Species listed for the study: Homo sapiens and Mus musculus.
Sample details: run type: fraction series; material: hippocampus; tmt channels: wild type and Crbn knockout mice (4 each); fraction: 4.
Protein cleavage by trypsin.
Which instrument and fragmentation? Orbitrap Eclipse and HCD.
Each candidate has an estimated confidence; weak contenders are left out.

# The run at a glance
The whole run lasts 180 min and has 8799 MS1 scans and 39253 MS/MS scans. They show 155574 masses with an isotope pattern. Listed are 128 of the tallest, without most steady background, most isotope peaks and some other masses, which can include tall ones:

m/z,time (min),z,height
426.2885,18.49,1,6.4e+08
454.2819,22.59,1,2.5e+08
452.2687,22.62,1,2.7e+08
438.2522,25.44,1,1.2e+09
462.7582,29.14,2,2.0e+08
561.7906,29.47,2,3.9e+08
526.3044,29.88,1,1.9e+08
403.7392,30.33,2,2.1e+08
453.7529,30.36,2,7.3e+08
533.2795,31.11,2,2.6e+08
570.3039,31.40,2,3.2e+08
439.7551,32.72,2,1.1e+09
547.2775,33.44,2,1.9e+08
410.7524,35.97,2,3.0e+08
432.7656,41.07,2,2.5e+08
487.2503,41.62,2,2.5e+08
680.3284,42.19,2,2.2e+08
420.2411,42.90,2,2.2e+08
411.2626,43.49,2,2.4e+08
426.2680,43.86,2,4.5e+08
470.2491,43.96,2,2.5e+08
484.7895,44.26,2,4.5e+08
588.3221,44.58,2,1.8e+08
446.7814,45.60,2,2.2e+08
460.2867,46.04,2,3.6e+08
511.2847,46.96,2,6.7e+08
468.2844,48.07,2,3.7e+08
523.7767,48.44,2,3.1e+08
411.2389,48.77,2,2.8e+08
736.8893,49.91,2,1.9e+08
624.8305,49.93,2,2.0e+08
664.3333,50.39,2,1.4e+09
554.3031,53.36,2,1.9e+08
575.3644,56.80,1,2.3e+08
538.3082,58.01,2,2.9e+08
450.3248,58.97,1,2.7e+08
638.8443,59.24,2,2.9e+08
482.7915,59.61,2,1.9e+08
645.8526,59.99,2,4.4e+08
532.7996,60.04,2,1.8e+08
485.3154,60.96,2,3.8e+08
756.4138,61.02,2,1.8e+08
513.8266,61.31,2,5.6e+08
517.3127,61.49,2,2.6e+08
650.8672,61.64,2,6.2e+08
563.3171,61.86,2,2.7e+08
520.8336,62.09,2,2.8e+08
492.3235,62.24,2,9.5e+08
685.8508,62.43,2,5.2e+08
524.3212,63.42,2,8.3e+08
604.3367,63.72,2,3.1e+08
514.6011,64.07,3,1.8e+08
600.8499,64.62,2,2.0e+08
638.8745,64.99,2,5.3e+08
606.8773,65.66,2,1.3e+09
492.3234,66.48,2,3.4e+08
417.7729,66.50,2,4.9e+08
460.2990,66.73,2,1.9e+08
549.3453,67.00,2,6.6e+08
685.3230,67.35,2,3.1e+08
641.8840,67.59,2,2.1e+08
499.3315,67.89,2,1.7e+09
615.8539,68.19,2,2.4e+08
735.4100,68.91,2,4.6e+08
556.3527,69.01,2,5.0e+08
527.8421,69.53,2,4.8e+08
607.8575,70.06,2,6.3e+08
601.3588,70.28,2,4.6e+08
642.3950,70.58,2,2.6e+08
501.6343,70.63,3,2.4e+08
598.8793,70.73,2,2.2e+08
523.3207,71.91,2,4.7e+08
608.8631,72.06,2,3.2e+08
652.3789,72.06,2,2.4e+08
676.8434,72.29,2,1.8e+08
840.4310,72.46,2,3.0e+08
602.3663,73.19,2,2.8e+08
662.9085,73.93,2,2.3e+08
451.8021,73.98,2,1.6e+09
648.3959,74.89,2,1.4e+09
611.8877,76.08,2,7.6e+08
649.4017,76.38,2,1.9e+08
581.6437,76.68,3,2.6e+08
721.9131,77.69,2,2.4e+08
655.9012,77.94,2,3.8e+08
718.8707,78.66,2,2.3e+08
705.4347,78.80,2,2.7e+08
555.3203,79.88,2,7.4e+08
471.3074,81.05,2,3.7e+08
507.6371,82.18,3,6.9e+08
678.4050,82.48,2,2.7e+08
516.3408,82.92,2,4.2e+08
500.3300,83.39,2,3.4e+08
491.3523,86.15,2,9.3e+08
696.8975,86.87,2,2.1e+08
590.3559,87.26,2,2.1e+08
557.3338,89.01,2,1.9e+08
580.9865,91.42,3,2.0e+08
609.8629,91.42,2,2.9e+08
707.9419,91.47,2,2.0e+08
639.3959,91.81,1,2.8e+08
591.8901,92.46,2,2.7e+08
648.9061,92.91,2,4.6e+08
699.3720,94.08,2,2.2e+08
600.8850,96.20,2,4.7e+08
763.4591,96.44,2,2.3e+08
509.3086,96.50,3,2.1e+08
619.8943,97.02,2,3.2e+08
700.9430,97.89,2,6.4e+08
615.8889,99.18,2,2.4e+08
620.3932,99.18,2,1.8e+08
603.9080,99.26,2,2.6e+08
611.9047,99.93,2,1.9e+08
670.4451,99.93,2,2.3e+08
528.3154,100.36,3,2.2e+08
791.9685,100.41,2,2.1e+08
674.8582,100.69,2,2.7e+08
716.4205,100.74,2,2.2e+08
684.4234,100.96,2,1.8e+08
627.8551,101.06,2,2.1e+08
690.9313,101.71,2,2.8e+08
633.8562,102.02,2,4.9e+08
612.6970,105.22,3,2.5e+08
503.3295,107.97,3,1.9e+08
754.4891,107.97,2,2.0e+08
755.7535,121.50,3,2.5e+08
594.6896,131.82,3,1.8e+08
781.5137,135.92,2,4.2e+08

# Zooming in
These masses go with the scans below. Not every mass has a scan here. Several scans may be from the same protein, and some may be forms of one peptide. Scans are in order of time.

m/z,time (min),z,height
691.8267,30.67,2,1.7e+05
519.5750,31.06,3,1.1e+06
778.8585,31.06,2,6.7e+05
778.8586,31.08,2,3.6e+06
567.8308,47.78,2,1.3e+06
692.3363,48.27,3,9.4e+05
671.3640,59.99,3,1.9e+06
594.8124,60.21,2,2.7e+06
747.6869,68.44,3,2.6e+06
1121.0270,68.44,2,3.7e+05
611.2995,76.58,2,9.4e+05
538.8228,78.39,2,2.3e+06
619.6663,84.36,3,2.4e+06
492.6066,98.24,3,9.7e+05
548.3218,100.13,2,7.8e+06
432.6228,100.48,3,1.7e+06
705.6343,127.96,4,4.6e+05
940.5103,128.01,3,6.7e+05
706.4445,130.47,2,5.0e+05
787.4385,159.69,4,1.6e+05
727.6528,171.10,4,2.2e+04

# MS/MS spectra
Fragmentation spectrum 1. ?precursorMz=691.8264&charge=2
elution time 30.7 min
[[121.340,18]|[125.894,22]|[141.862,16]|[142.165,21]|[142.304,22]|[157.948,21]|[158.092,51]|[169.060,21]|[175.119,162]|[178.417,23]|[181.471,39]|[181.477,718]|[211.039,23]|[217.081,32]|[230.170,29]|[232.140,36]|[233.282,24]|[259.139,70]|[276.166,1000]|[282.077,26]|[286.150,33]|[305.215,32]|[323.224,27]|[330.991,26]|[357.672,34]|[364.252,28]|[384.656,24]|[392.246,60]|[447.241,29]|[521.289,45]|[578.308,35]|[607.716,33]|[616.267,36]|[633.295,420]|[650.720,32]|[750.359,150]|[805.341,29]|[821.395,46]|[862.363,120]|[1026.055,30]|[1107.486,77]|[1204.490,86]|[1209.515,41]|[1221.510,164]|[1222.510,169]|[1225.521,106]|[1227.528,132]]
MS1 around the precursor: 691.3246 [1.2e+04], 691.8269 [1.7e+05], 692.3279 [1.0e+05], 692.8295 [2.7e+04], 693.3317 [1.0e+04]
Fragment ions: y1 175.119 | y2 276.166 | y6 633.295 | y8 805.341 | y9 862.363 | b1 392.246 | b2 521.289 | b3 578.308 | b5 750.359 | b6 821.395 | b9 1107.486 | y1-NH3 158.092 | y2-NH3 259.139 | y6-NH3 616.267 | a1 364.252 | internal DT 217.081 | intact tag 305.215
Proposed peptide: [+304.2071]-SEGGDAGNDTR, 99%

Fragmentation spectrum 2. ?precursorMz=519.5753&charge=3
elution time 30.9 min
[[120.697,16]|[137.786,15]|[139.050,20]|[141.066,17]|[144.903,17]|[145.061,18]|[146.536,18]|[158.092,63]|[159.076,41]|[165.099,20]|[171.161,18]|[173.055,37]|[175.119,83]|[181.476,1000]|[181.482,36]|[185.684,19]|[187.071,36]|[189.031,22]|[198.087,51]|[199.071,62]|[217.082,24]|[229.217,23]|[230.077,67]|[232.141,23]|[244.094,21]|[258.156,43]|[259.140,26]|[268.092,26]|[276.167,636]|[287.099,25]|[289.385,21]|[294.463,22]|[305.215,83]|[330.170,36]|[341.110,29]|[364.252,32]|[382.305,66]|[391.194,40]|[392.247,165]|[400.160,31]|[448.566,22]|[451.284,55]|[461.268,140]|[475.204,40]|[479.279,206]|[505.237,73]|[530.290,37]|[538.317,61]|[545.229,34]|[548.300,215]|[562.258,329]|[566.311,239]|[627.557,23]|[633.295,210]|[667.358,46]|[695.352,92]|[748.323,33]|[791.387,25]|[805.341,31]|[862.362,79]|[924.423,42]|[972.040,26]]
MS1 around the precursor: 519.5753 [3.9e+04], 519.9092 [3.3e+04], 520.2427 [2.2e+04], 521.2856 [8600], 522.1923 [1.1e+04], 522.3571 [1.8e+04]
Against scan 1, this peptide measures about 174.07 Da heavier. The peaks in common include scan 1's b1, y1, y2, y6, y8 and y9. Shifted by that mass: scan 1's b2 to 695.352 (b4 here), b5 to 924.423 (b7 here).
Fragment ions: y1 175.119 | y2 276.167 | y3 391.194 | y4 505.237 | y5 562.258 | y6 633.295 | y7 748.323 | y8 805.341 | y9 862.362 | b1 392.247 | b2 479.279 | b3 566.311 | b4 695.352 | b7 924.423 | y1-NH3 158.092 | y2-H2O 258.156 | y2-NH3 259.140 | y5-NH3 545.229 | b2-H2O 461.268 | b3-H2O 548.300 | b6-H2O 791.387 | a1 364.252 | a2 451.284 | a3 538.317 | a4 667.358 | internal GD-CO 145.061 | internal EG-CO 159.076 | internal GD 173.055 | internal EG 187.071 | internal SE-H2O 199.071 | internal SE 217.082 | internal ND 230.077 | internal EGG 244.094 | internal GND 287.099 | intact tag 305.215
Proposed peptide: [+304.2071]-SSSEGGDAGNDTR, 99%

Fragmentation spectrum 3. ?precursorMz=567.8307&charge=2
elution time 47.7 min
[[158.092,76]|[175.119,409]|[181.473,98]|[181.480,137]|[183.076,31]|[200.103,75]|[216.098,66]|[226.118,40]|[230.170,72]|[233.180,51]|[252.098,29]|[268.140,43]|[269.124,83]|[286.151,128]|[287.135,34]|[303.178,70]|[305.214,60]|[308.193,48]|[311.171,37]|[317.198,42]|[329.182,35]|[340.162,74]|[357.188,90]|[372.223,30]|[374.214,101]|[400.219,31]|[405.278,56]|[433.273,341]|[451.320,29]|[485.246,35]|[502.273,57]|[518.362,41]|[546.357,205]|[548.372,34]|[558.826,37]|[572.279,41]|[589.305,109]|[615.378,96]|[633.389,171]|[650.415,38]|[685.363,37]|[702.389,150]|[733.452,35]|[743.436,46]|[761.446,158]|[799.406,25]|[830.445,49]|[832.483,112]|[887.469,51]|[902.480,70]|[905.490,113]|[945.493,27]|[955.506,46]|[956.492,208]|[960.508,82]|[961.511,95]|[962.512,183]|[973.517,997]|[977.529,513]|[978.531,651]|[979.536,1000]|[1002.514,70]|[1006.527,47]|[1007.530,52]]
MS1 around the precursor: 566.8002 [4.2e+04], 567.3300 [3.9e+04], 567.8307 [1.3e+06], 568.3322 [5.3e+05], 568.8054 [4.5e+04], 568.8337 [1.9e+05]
Fragment ions: y1 175.119 | y2 303.178 | y3 374.214 | y4 502.273 | y5 589.305 | y6 702.389 | b1 433.273 | b2 546.357 | b3 633.389 | b4 761.446 | b5 832.483 | y1-NH3 158.092 | y2-NH3 286.151 | y3-NH3 357.188 | y4-NH3 485.246 | y5-NH3 572.279 | y6-NH3 685.363 | b3-H2O 615.378 | b4-H2O 743.436 | a1 405.278 | a2 518.362 | a4 733.452 | parent-H2O(2+) 558.826 | internal SQA-H2O 269.124 | internal SQA 287.135 | internal LSQ-H2O 311.171 | internal LSQ 329.182 | internal LSQA 400.219 | intact tag 305.214
Proposed peptide: [+304.2071]-QLSQAQR, 99%

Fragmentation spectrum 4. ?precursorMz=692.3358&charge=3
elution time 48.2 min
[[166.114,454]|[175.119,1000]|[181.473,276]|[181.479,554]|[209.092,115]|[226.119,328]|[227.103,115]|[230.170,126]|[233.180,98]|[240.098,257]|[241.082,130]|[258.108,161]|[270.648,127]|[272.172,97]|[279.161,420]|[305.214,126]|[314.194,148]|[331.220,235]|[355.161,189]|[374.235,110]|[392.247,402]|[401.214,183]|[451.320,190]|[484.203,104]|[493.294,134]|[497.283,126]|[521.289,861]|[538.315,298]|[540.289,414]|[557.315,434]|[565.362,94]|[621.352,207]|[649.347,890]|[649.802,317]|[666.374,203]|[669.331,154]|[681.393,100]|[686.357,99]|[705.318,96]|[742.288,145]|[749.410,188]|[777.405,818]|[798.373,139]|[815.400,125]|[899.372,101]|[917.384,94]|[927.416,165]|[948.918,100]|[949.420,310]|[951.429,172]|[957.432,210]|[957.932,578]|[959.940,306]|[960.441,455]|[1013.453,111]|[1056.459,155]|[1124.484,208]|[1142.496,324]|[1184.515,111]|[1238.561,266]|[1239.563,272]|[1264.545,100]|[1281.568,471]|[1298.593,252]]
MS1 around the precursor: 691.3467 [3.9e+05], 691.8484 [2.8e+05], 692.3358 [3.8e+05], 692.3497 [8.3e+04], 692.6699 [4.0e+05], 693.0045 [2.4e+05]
Fragment ions: y1 175.119 | y2 331.220 | y2(2+) 166.114 | y4 557.315 | y4(2+) 279.161 | y5 686.357 | y6 815.400 | y10 1298.593 | y10(2+) 649.802 | b1 392.247 | b2 521.289 | b3 649.347 | b4 777.405 | y2-NH3 314.194 | y4-NH3 540.289 | y4-NH3(2+) 270.648 | y5-NH3 669.331 | y6-NH3 798.373 | y7-NH3 927.416 | y8-NH3 1056.459 | y9-NH3 1184.515 | y10-NH3 1281.568 | y11-NH3(2+) 705.318 | a2 493.294 | a3 621.352 | a4 749.410 | internal EP-H2O 209.092 | internal QP 226.119 | internal EP 227.103 | internal EQ-H2O 240.098 | internal EQ 258.108 | internal PQE 355.161 | internal PQEE 484.203 | internal PQEEEE 742.288 | intact tag 305.214
Proposed peptide: [+304.2071]-SEQQPQEEEEPERR, 99%

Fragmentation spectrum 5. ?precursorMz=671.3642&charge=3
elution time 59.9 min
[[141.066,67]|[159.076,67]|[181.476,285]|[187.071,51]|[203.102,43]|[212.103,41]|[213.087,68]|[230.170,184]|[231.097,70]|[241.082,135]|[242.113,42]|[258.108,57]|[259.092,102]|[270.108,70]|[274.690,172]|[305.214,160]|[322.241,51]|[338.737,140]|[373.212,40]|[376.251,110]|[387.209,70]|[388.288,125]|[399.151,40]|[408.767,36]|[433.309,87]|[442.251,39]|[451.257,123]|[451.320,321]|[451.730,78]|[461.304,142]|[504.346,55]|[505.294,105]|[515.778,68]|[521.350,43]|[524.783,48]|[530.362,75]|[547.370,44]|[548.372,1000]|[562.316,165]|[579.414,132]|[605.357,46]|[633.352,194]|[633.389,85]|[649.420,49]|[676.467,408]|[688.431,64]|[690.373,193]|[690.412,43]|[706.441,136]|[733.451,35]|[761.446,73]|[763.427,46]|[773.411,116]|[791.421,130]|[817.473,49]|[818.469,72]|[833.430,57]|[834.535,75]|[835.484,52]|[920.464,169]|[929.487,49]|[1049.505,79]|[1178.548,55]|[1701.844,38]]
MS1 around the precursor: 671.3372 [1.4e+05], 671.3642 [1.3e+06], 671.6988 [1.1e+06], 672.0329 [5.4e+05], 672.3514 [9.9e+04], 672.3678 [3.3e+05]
Fragment ions: y1 451.320 | y2 548.372 | y2(2+) 274.690 | y3 649.420 | y4 706.441 | y5 835.484 | b2 504.346 | b3 633.389 | b4 690.412 | b5 761.446 | b6 818.469 | b8(2+) 524.783 | y1-H2O 433.309 | y2-H2O 530.362 | y4-H2O 688.431 | y5-H2O 817.473 | b7-H2O(2+) 451.257 | b8-H2O(2+) 515.778 | a5 733.451 | internal AEG 258.108 | intact tag 305.214
Proposed peptide: K[+304.2071]AEGAGTEEEGTPK[+304.2071], 75%; else [+304.2071]-KAEGAGTEEEGTPK[+304.2071], 20%

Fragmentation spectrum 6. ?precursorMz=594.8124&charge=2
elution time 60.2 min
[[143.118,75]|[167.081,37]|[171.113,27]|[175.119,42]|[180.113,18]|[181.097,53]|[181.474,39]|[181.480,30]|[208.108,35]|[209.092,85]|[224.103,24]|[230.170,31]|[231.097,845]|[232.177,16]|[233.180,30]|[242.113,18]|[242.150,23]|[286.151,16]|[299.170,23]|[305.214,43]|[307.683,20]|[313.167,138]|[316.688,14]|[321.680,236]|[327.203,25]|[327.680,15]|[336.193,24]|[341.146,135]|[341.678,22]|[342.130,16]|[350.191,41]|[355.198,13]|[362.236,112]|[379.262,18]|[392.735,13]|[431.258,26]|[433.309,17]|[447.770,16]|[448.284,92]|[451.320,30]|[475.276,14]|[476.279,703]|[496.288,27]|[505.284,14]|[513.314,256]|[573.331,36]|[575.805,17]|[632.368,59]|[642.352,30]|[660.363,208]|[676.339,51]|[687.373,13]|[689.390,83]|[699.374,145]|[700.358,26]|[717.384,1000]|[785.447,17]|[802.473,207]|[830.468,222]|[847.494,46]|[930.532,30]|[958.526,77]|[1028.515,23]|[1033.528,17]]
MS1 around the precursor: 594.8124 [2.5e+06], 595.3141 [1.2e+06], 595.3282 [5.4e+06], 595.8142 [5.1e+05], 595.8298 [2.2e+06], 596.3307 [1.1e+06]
Fragment ions: y2 231.097 | b1 362.236 | b2 476.279 | b3 573.331 | b4 660.363 | b5 717.384 | b6 830.468 | b7 958.526 | y3-H2O 341.146 | y3-NH3 342.130 | b4-H2O 642.352 | b5-H2O 699.374 | b5-NH3 700.358 | a2 448.284 | a4 632.368 | a5 689.390 | a6 802.473 | a7 930.532 | internal GI-CO 143.118 | internal GI 171.113 | internal PSG-H2O 224.103 | internal PSG 242.113 | internal IQ 242.150 | internal GIQ 299.170 | internal PSGI 355.198 | intact tag 305.214
Proposed peptide: [+304.2071]-GNPSGIQPD, 99%

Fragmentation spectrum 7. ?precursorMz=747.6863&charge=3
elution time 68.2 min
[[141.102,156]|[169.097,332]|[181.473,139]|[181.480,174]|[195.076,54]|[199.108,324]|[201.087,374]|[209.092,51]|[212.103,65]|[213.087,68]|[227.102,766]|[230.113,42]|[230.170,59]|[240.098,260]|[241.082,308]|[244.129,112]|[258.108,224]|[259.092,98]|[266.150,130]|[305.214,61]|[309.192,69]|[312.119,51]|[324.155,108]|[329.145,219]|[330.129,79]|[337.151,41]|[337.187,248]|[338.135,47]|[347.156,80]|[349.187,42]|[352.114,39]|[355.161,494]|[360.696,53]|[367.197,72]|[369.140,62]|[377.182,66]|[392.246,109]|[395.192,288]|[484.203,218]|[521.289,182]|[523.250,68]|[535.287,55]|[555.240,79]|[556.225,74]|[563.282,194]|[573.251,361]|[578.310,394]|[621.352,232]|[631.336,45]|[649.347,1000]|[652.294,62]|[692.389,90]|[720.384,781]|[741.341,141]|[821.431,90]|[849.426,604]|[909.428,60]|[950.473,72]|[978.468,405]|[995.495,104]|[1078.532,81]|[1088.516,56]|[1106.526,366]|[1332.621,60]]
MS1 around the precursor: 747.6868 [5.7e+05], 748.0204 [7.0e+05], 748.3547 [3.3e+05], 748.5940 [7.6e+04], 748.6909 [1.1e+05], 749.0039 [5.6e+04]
Fragment ions: y3 347.156 | y5 573.251 | y7 741.341 | y9 909.428 | b1 392.246 | b2 521.289 | b3 578.310 | b4 649.347 | b5 720.384 | b6 849.426 | b7 978.468 | b8 1106.526 | b10 1332.621 | y2-H2O 201.087 | y3-H2O 329.145 | y3-NH3 330.129 | y5-H2O 555.240 | y5-NH3 556.225 | b4-H2O 631.336 | b8-H2O 1088.516 | a4 621.352 | a5 692.389 | a6 821.431 | a7 950.473 | a8 1078.532 | internal PA-CO 141.102 | internal PA 169.097 | internal PE-CO 199.108 | internal PE-H2O 209.092 | internal PE 227.102 | internal EQ-CO 230.113 | internal EQ-H2O 240.098 | internal EE-H2O 241.082 | internal EQ 258.108 | internal EE 259.092 | internal PAP 266.150 | internal PEP 324.155 | internal EQP-H2O 337.151 | internal PAPA 337.187 | internal EQP 355.161 | internal PEPA 395.192 | internal EEQP 484.203 | internal PAPEQ 523.250 | internal PEPAPA 563.282 | internal PAPEQE 652.294 | intact tag 305.214
Proposed peptide: [+304.2071]-SEGAAEEQPEPAPAPEQEA, 99%

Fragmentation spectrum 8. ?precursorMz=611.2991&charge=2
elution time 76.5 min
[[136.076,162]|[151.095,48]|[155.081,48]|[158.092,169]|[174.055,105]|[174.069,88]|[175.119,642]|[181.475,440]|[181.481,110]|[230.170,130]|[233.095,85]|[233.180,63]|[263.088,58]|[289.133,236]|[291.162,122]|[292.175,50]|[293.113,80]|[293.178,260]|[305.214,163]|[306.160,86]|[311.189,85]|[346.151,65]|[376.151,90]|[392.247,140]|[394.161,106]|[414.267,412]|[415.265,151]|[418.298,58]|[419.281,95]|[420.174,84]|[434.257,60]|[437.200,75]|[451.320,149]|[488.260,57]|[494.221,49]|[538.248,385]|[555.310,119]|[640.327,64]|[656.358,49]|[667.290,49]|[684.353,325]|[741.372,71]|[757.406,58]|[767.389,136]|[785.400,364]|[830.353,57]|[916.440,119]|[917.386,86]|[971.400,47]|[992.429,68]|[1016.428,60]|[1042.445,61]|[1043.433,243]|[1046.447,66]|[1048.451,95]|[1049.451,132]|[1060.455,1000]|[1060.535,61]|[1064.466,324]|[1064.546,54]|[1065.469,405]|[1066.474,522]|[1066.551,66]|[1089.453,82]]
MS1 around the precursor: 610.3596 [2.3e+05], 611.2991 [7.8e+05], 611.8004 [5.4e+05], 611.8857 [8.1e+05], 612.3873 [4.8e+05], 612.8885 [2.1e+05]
Fragment ions: y1 175.119 | y2 306.160 | y3 437.200 | y4 538.248 | y5 667.290 | y6 830.353 | b1 392.247 | b2 555.310 | b3 684.353 | b4 785.400 | b5 916.440 | y1-NH3 158.092 | y2-NH3 289.133 | y3-NH3 420.174 | b4-H2O 767.389 | a3 656.358 | a4 757.406 | internal YET-H2O 376.151 | internal YET 394.161 | imm Y 136.076 | intact tag 305.214
Proposed peptide: [+304.2071]-SYETMMR, 99%

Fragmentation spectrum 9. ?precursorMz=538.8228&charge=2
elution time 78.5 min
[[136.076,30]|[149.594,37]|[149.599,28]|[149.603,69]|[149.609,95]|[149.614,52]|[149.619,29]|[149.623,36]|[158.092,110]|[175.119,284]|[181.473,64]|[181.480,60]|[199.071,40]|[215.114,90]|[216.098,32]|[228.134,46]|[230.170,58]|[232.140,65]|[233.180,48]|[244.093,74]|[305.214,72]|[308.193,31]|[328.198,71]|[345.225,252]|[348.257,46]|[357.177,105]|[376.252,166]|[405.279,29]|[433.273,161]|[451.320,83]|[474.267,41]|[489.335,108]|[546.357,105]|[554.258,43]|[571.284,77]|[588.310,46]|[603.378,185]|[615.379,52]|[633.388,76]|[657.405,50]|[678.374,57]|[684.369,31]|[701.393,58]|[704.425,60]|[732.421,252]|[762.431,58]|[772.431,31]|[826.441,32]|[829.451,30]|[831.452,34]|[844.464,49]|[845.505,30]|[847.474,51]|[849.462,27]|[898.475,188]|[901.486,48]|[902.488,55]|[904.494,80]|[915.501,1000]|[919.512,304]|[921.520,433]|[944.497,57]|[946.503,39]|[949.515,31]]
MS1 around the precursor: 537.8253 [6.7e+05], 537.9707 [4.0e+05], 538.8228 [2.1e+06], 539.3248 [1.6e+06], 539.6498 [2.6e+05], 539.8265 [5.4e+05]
Fragment ions: y1 175.119 | y2 232.140 | y3 345.225 | y4 474.267 | y5 588.310 | y6 701.393 | b1 376.252 | b2 489.335 | b3 603.378 | b4 732.421 | b5 845.505 | y1-NH3 158.092 | y2-NH3 215.114 | y3-NH3 328.198 | y5-NH3 571.284 | y6-NH3 684.369 | a1 348.257 | a4 704.425 | internal LNE 357.177 | intact tag 305.214
Proposed peptide: [+304.2071]-ALNELGR, 99%

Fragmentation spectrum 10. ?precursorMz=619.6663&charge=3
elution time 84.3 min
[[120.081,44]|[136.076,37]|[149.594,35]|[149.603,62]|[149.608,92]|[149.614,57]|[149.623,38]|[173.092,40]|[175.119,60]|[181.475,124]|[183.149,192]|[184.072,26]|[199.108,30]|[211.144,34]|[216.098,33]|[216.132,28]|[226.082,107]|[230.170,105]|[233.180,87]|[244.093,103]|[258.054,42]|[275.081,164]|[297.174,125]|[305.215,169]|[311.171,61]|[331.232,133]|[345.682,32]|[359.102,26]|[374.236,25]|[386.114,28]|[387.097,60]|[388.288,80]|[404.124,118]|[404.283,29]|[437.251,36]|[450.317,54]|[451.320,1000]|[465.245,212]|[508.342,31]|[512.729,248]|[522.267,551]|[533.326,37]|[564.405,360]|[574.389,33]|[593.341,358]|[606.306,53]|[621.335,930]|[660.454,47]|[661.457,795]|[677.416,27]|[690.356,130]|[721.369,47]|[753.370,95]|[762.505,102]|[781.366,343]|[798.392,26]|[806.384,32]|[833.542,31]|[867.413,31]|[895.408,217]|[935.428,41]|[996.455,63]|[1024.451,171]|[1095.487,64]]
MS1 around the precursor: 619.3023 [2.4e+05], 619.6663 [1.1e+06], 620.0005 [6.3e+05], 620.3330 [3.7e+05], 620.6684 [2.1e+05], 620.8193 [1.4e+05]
Fragment ions: y1 451.320 | y2 564.405 | y3 661.457 | y3(2+) 331.232 | y4 762.505 | y5 833.542 | b1 465.245 | b2 522.267 | b3 621.335 | b4 781.366 | b5 895.408 | b6 1024.451 | b7 1095.487 | a1 437.251 | a3 593.341 | a4 753.370 | a5 867.413 | a6 996.455 | internal AT 173.092 | internal PI-CO 183.149 | internal TP 199.108 | internal PI 211.144 | internal NE-CO 216.098 | internal NE-H2O 226.082 | internal NE 244.093 | internal C[+57.0215]N 275.081 | internal C[+57.0215]NE-H2O 386.114 | internal C[+57.0215]NE 404.124 | intact tag 305.215
Proposed peptide: [+304.2071]-C[+57.0215]GVC[+57.0215]NEATPIK[+304.2071], 99%

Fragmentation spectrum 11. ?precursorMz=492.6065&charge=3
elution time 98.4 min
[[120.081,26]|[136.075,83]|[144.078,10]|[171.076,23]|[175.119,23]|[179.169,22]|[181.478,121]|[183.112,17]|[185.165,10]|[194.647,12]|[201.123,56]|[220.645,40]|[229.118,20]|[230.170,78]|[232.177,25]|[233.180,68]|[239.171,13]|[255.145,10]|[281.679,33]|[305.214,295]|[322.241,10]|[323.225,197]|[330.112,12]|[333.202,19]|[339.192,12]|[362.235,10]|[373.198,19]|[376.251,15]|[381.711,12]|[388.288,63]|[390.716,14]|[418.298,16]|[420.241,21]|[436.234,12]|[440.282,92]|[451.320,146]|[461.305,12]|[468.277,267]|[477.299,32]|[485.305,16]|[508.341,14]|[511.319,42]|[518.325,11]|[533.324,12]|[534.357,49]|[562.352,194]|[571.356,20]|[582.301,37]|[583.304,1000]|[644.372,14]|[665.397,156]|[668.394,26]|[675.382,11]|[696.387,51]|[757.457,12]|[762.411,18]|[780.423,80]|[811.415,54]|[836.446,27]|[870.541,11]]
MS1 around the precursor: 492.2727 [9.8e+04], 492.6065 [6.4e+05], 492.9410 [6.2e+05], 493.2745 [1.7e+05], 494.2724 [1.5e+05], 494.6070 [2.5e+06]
Fragment ions: y1 175.119 | y5 665.397 | y5(2+) 333.202 | y6 780.423 | y6(2+) 390.716 | b1 420.241 | b2 583.304 | b3 696.387 | b4 811.415 | y6-H2O 762.411 | y6-H2O(2+) 381.711 | a3 668.394 | internal ID-CO 201.123 | internal ID 229.118 | imm Y 136.075 | intact tag 305.214
Proposed peptide: [+304.2071]-DYIDTYLLR, 90%

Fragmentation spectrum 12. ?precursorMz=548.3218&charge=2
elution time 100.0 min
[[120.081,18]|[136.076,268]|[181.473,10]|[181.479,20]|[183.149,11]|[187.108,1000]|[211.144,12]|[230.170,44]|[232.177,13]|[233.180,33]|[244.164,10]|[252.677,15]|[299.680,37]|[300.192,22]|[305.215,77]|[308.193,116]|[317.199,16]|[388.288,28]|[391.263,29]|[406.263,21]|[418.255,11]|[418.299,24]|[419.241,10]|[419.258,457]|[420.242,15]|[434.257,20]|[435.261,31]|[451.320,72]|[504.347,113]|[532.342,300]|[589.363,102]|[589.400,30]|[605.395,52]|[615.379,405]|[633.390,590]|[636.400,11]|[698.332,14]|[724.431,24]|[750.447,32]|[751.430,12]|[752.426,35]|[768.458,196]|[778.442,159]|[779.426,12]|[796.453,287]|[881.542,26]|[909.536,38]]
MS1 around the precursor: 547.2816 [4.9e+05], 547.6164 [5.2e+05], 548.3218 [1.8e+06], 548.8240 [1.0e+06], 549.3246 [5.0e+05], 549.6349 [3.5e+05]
Fragment ions: y2 187.108 | y3 300.192 | b1 419.258 | b2 532.342 | b3 633.390 | b4 796.453 | b5 909.536 | b3-H2O 615.379 | b4-H2O 778.442 | b4-NH3 779.426 | a1 391.263 | a2 504.347 | a3 605.395 | a4 768.458 | a5 881.542 | internal LP-CO 183.149 | internal LP 211.144 | imm Y 136.076 | intact tag 305.215
Proposed peptide: [+304.2071]-NITYLPA, 90%

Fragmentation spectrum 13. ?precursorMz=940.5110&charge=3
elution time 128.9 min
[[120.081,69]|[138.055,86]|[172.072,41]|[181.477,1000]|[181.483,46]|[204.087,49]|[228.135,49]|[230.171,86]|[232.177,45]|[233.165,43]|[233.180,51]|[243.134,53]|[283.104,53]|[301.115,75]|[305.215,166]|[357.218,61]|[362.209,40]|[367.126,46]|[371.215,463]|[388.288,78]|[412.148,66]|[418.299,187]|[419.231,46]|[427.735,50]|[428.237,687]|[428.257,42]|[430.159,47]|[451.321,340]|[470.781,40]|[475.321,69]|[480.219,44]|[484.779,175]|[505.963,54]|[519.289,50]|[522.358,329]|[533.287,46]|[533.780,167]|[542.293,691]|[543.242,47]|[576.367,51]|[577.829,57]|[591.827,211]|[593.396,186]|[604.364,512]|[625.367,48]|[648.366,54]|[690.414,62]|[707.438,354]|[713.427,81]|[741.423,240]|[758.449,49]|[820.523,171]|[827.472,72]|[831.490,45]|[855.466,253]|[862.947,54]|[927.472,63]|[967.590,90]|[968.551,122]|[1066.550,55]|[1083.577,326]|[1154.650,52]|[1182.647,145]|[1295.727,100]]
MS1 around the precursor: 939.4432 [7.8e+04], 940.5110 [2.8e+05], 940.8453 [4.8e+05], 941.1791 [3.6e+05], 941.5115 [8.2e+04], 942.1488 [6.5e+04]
Fragment ions: y1 451.321 | y2 522.358 | y3 593.396 | y4 707.438 | y5 820.523 | y6 967.590 | b1 418.299 | b2 475.321 | b3 604.364 | b4 741.423 | b4(2+) 371.215 | b5 855.466 | b5(2+) 428.237 | b6 968.551 | b6(2+) 484.779 | b7 1083.577 | b7(2+) 542.293 | b8 1182.647 | b8(2+) 591.827 | b9 1295.727 | b9(2+) 648.366 | b13(2+) 862.947 | y4-NH3 690.414 | b4-H2O(2+) 362.209 | b5-H2O(2+) 419.231 | b7-NH3 1066.550 | b7-H2O(2+) 533.287 | b7-NH3(2+) 533.780 | a3 576.367 | a4 713.427 | a5 827.472 | a8 1154.650 | internal GN 172.072 | internal NI 228.135 | internal LE 243.134 | internal EGN-H2O 283.104 | internal EGN 301.115 | internal EGNE 430.159 | internal HNID 480.219 | imm F 120.081 | intact tag 305.215
Proposed peptide: [+304.2071]-LGEHNIDVLEGNEQFINAAK[+304.2071], 99%

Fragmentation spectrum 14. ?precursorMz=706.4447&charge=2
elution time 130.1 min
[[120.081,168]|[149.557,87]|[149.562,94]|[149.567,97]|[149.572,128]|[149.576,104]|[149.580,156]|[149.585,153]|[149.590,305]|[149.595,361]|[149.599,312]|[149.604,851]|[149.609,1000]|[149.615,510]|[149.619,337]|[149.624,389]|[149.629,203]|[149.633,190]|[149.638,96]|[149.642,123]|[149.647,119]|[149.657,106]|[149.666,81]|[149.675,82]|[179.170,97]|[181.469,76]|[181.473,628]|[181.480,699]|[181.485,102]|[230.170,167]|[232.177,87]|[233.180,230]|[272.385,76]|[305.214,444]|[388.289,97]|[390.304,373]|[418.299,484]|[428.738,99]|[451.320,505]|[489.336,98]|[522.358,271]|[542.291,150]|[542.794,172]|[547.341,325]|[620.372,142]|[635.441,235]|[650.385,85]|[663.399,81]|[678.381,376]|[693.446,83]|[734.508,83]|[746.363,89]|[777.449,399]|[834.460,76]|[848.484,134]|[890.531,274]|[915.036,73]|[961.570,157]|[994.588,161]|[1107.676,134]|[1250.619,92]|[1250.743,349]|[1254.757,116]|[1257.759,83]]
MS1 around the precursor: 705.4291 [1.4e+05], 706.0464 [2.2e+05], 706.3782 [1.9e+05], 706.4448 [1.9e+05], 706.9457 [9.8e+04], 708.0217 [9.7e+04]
Fragment ions: y1 451.320 | y2 522.358 | y3 635.441 | y4 734.508 | y6 994.588 | b1 418.299 | b2 547.341 | b3 678.381 | b4 777.449 | b5 890.531 | b6 961.570 | a1 390.304 | a3 650.385 | intact tag 305.214
Proposed peptide: [+304.2071]-LEMVLAK[+304.2071], 99%

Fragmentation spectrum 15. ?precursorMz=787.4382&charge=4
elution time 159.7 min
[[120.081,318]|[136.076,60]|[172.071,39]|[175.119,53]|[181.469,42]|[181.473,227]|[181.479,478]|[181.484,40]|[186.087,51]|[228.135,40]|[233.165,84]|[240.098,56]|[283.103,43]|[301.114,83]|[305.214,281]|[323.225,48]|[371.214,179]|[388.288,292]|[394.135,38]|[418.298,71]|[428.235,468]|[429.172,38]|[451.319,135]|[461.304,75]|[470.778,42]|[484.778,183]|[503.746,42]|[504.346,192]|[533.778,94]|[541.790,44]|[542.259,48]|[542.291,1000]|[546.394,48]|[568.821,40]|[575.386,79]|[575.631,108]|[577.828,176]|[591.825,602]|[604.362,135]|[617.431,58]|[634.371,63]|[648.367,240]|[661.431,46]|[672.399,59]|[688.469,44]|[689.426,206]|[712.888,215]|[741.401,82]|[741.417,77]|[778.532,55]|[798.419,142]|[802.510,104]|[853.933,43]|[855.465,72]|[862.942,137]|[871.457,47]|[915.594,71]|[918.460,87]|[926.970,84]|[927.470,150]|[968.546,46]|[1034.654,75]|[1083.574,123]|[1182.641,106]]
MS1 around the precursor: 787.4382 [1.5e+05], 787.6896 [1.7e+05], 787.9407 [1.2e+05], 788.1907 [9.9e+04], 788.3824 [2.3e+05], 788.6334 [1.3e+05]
Relative to scan 13, this peptide measures about 327.21 Da heavier. Recurring here: scan 13's b6, b6(2+), b7, b7(2+), b8, b8(2+), b9(2+) and b13(2+). Shifted by that mass: scan 13's y1 to 778.532 (y4 here), y4 to 1034.654 (y7 here).
Fragment ions: y4 778.532 | y7 1034.654 | b1 418.298 | b3 604.362 | b4 741.417 | b4(2+) 371.214 | b5 855.465 | b5(2+) 428.235 | b6 968.546 | b6(2+) 484.778 | b7 1083.574 | b7(2+) 542.291 | b8 1182.641 | b8(2+) 591.825 | b9(2+) 648.367 | b10(2+) 712.888 | b11(2+) 741.401 | b12(2+) 798.419 | b13(2+) 862.942 | b14(2+) 926.970 | b7-NH3(2+) 533.778 | b13-H2O(2+) 853.933 | b14-NH3(2+) 918.460 | internal GN 172.071 | internal NA 186.087 | internal NI 228.135 | internal EGN-H2O 283.103 | internal EGN 301.114 | internal GNEQ 429.172 | internal AK[+304.2071] 504.346 | internal K[+304.2071]I 546.394 | internal AAK[+304.2071] 575.386 | internal AK[+304.2071]I 617.431 | internal AAK[+304.2071]I 688.469 | internal NAAK[+304.2071] 689.426 | imm F 120.081 | intact tag 305.214 | b14(2+) iso1 927.470
Proposed peptide: [+304.2071]-LGEHNIDVLEGNEQFINAAK[+304.2071]IIT, 99%

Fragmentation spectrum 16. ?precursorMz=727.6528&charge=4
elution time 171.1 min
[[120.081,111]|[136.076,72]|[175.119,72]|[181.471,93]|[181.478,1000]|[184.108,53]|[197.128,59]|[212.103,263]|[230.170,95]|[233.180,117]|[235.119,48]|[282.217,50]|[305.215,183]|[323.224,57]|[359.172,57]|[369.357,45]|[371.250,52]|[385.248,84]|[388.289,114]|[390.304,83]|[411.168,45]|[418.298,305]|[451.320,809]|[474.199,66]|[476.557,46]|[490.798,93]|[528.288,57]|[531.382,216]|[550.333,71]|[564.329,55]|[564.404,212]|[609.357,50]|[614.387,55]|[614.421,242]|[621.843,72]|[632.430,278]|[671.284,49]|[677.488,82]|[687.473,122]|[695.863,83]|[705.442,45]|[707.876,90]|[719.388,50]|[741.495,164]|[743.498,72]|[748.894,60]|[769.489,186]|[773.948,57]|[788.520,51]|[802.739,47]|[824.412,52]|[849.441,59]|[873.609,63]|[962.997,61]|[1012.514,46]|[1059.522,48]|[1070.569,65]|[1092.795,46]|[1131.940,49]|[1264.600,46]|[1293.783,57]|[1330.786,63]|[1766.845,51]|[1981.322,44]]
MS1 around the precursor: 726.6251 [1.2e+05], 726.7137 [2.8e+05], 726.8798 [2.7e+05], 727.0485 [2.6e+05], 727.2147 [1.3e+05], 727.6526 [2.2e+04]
Fragment ions: y1 451.320 | y2 564.404 | y3 677.488 | b1 418.298 | b2 531.382 | b3 632.430 | b4 769.489 | b4(2+) 385.248 | b6(2+) 490.798 | b7(2+) 564.329 | y5-CH4SO 873.609 | y9-CH4SO 1330.786 | b3-H2O 614.421 | b11-NH3(2+) 748.894 | a1 390.304 | a4 741.495 | internal PNF 359.172 | imm F 120.081 | intact tag 305.215
Proposed peptide: [+304.2071]-IITHPNFNGNTLDNDIM[+15.9949]LIK[+304.2071], 90%

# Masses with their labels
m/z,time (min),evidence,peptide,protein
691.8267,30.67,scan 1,[+304.2071]-SEGGDAGNDTR,Hdgfl3
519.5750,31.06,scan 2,[+304.2071]-SSSEGGDAGNDTR,Hdgfl3
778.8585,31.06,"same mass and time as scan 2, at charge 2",[+304.2071]-SSSEGGDAGNDTR,Hdgfl3
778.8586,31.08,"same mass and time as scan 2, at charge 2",[+304.2071]-SSSEGGDAGNDTR,Hdgfl3
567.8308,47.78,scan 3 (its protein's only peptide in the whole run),[+304.2071]-QLSQAQR,Ttc19 (rests on one peptide)
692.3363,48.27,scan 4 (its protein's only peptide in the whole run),[+304.2071]-SEQQPQEEEEPERR,Ralbp1 (rests on one peptide)
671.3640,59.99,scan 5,K[+304.2071]AEGAGTEEEGTPK[+304.2071] (site uncertain),Basp1
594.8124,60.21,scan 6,[+304.2071]-GNPSGIQPD,Naxe
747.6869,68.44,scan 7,[+304.2071]-SEGAAEEQPEPAPAPEQEA,Basp1
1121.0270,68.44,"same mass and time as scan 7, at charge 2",[+304.2071]-SEGAAEEQPEPAPAPEQEA,Basp1
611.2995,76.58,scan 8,[+304.2071]-SYETMMR,Reep2
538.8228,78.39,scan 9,[+304.2071]-ALNELGR,ZC3H7B
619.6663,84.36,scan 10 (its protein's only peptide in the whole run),[+304.2071]-C[+57.0215]GVC[+57.0215]NEATPIK[+304.2071],Pip4p1 (rests on one peptide)
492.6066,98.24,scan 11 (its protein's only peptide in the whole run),[+304.2071]-DYIDTYLLR,Cyp2b9 (rests on one peptide)
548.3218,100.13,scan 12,[+304.2071]-NITYLPA,Phb1
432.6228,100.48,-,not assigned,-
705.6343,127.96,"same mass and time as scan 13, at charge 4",[+304.2071]-LGEHNIDVLEGNEQFINAAK[+304.2071],"Trypsin (P00761) of Sus scrofa, a contaminant"
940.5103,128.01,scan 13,[+304.2071]-LGEHNIDVLEGNEQFINAAK[+304.2071],"Trypsin (P00761) of Sus scrofa, a contaminant"
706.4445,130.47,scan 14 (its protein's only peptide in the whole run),[+304.2071]-LEMVLAK[+304.2071],Clasp2 (or a close relative) (rests on one peptide)
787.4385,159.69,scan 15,[+304.2071]-LGEHNIDVLEGNEQFINAAK[+304.2071]IIT,"Trypsin (P00761) of Sus scrofa, a contaminant"
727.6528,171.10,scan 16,[+304.2071]-IITHPNFNGNTLDNDIM[+15.9949]LIK[+304.2071],"Trypsin (P00761) of Sus scrofa, a contaminant"

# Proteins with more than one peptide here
- Scans 1 and 2: 2 peptides of Hepatoma-derived growth factor-related protein 3 (Hdgfl3, Q9JMG7). These scans cover residues 177-189 of its 202 residues.
- Scans 5 and 7: 2 peptides of Brain acid soluble protein 1 (Basp1, Q91XV3). These scans cover residues 25-38 and 92-110 of its 226 residues.
- Scans 13, 15 and 16: 3 peptides of Trypsin (P00761, Sus scrofa), a common contaminant. These scans cover residues 58-97 of its 231 residues.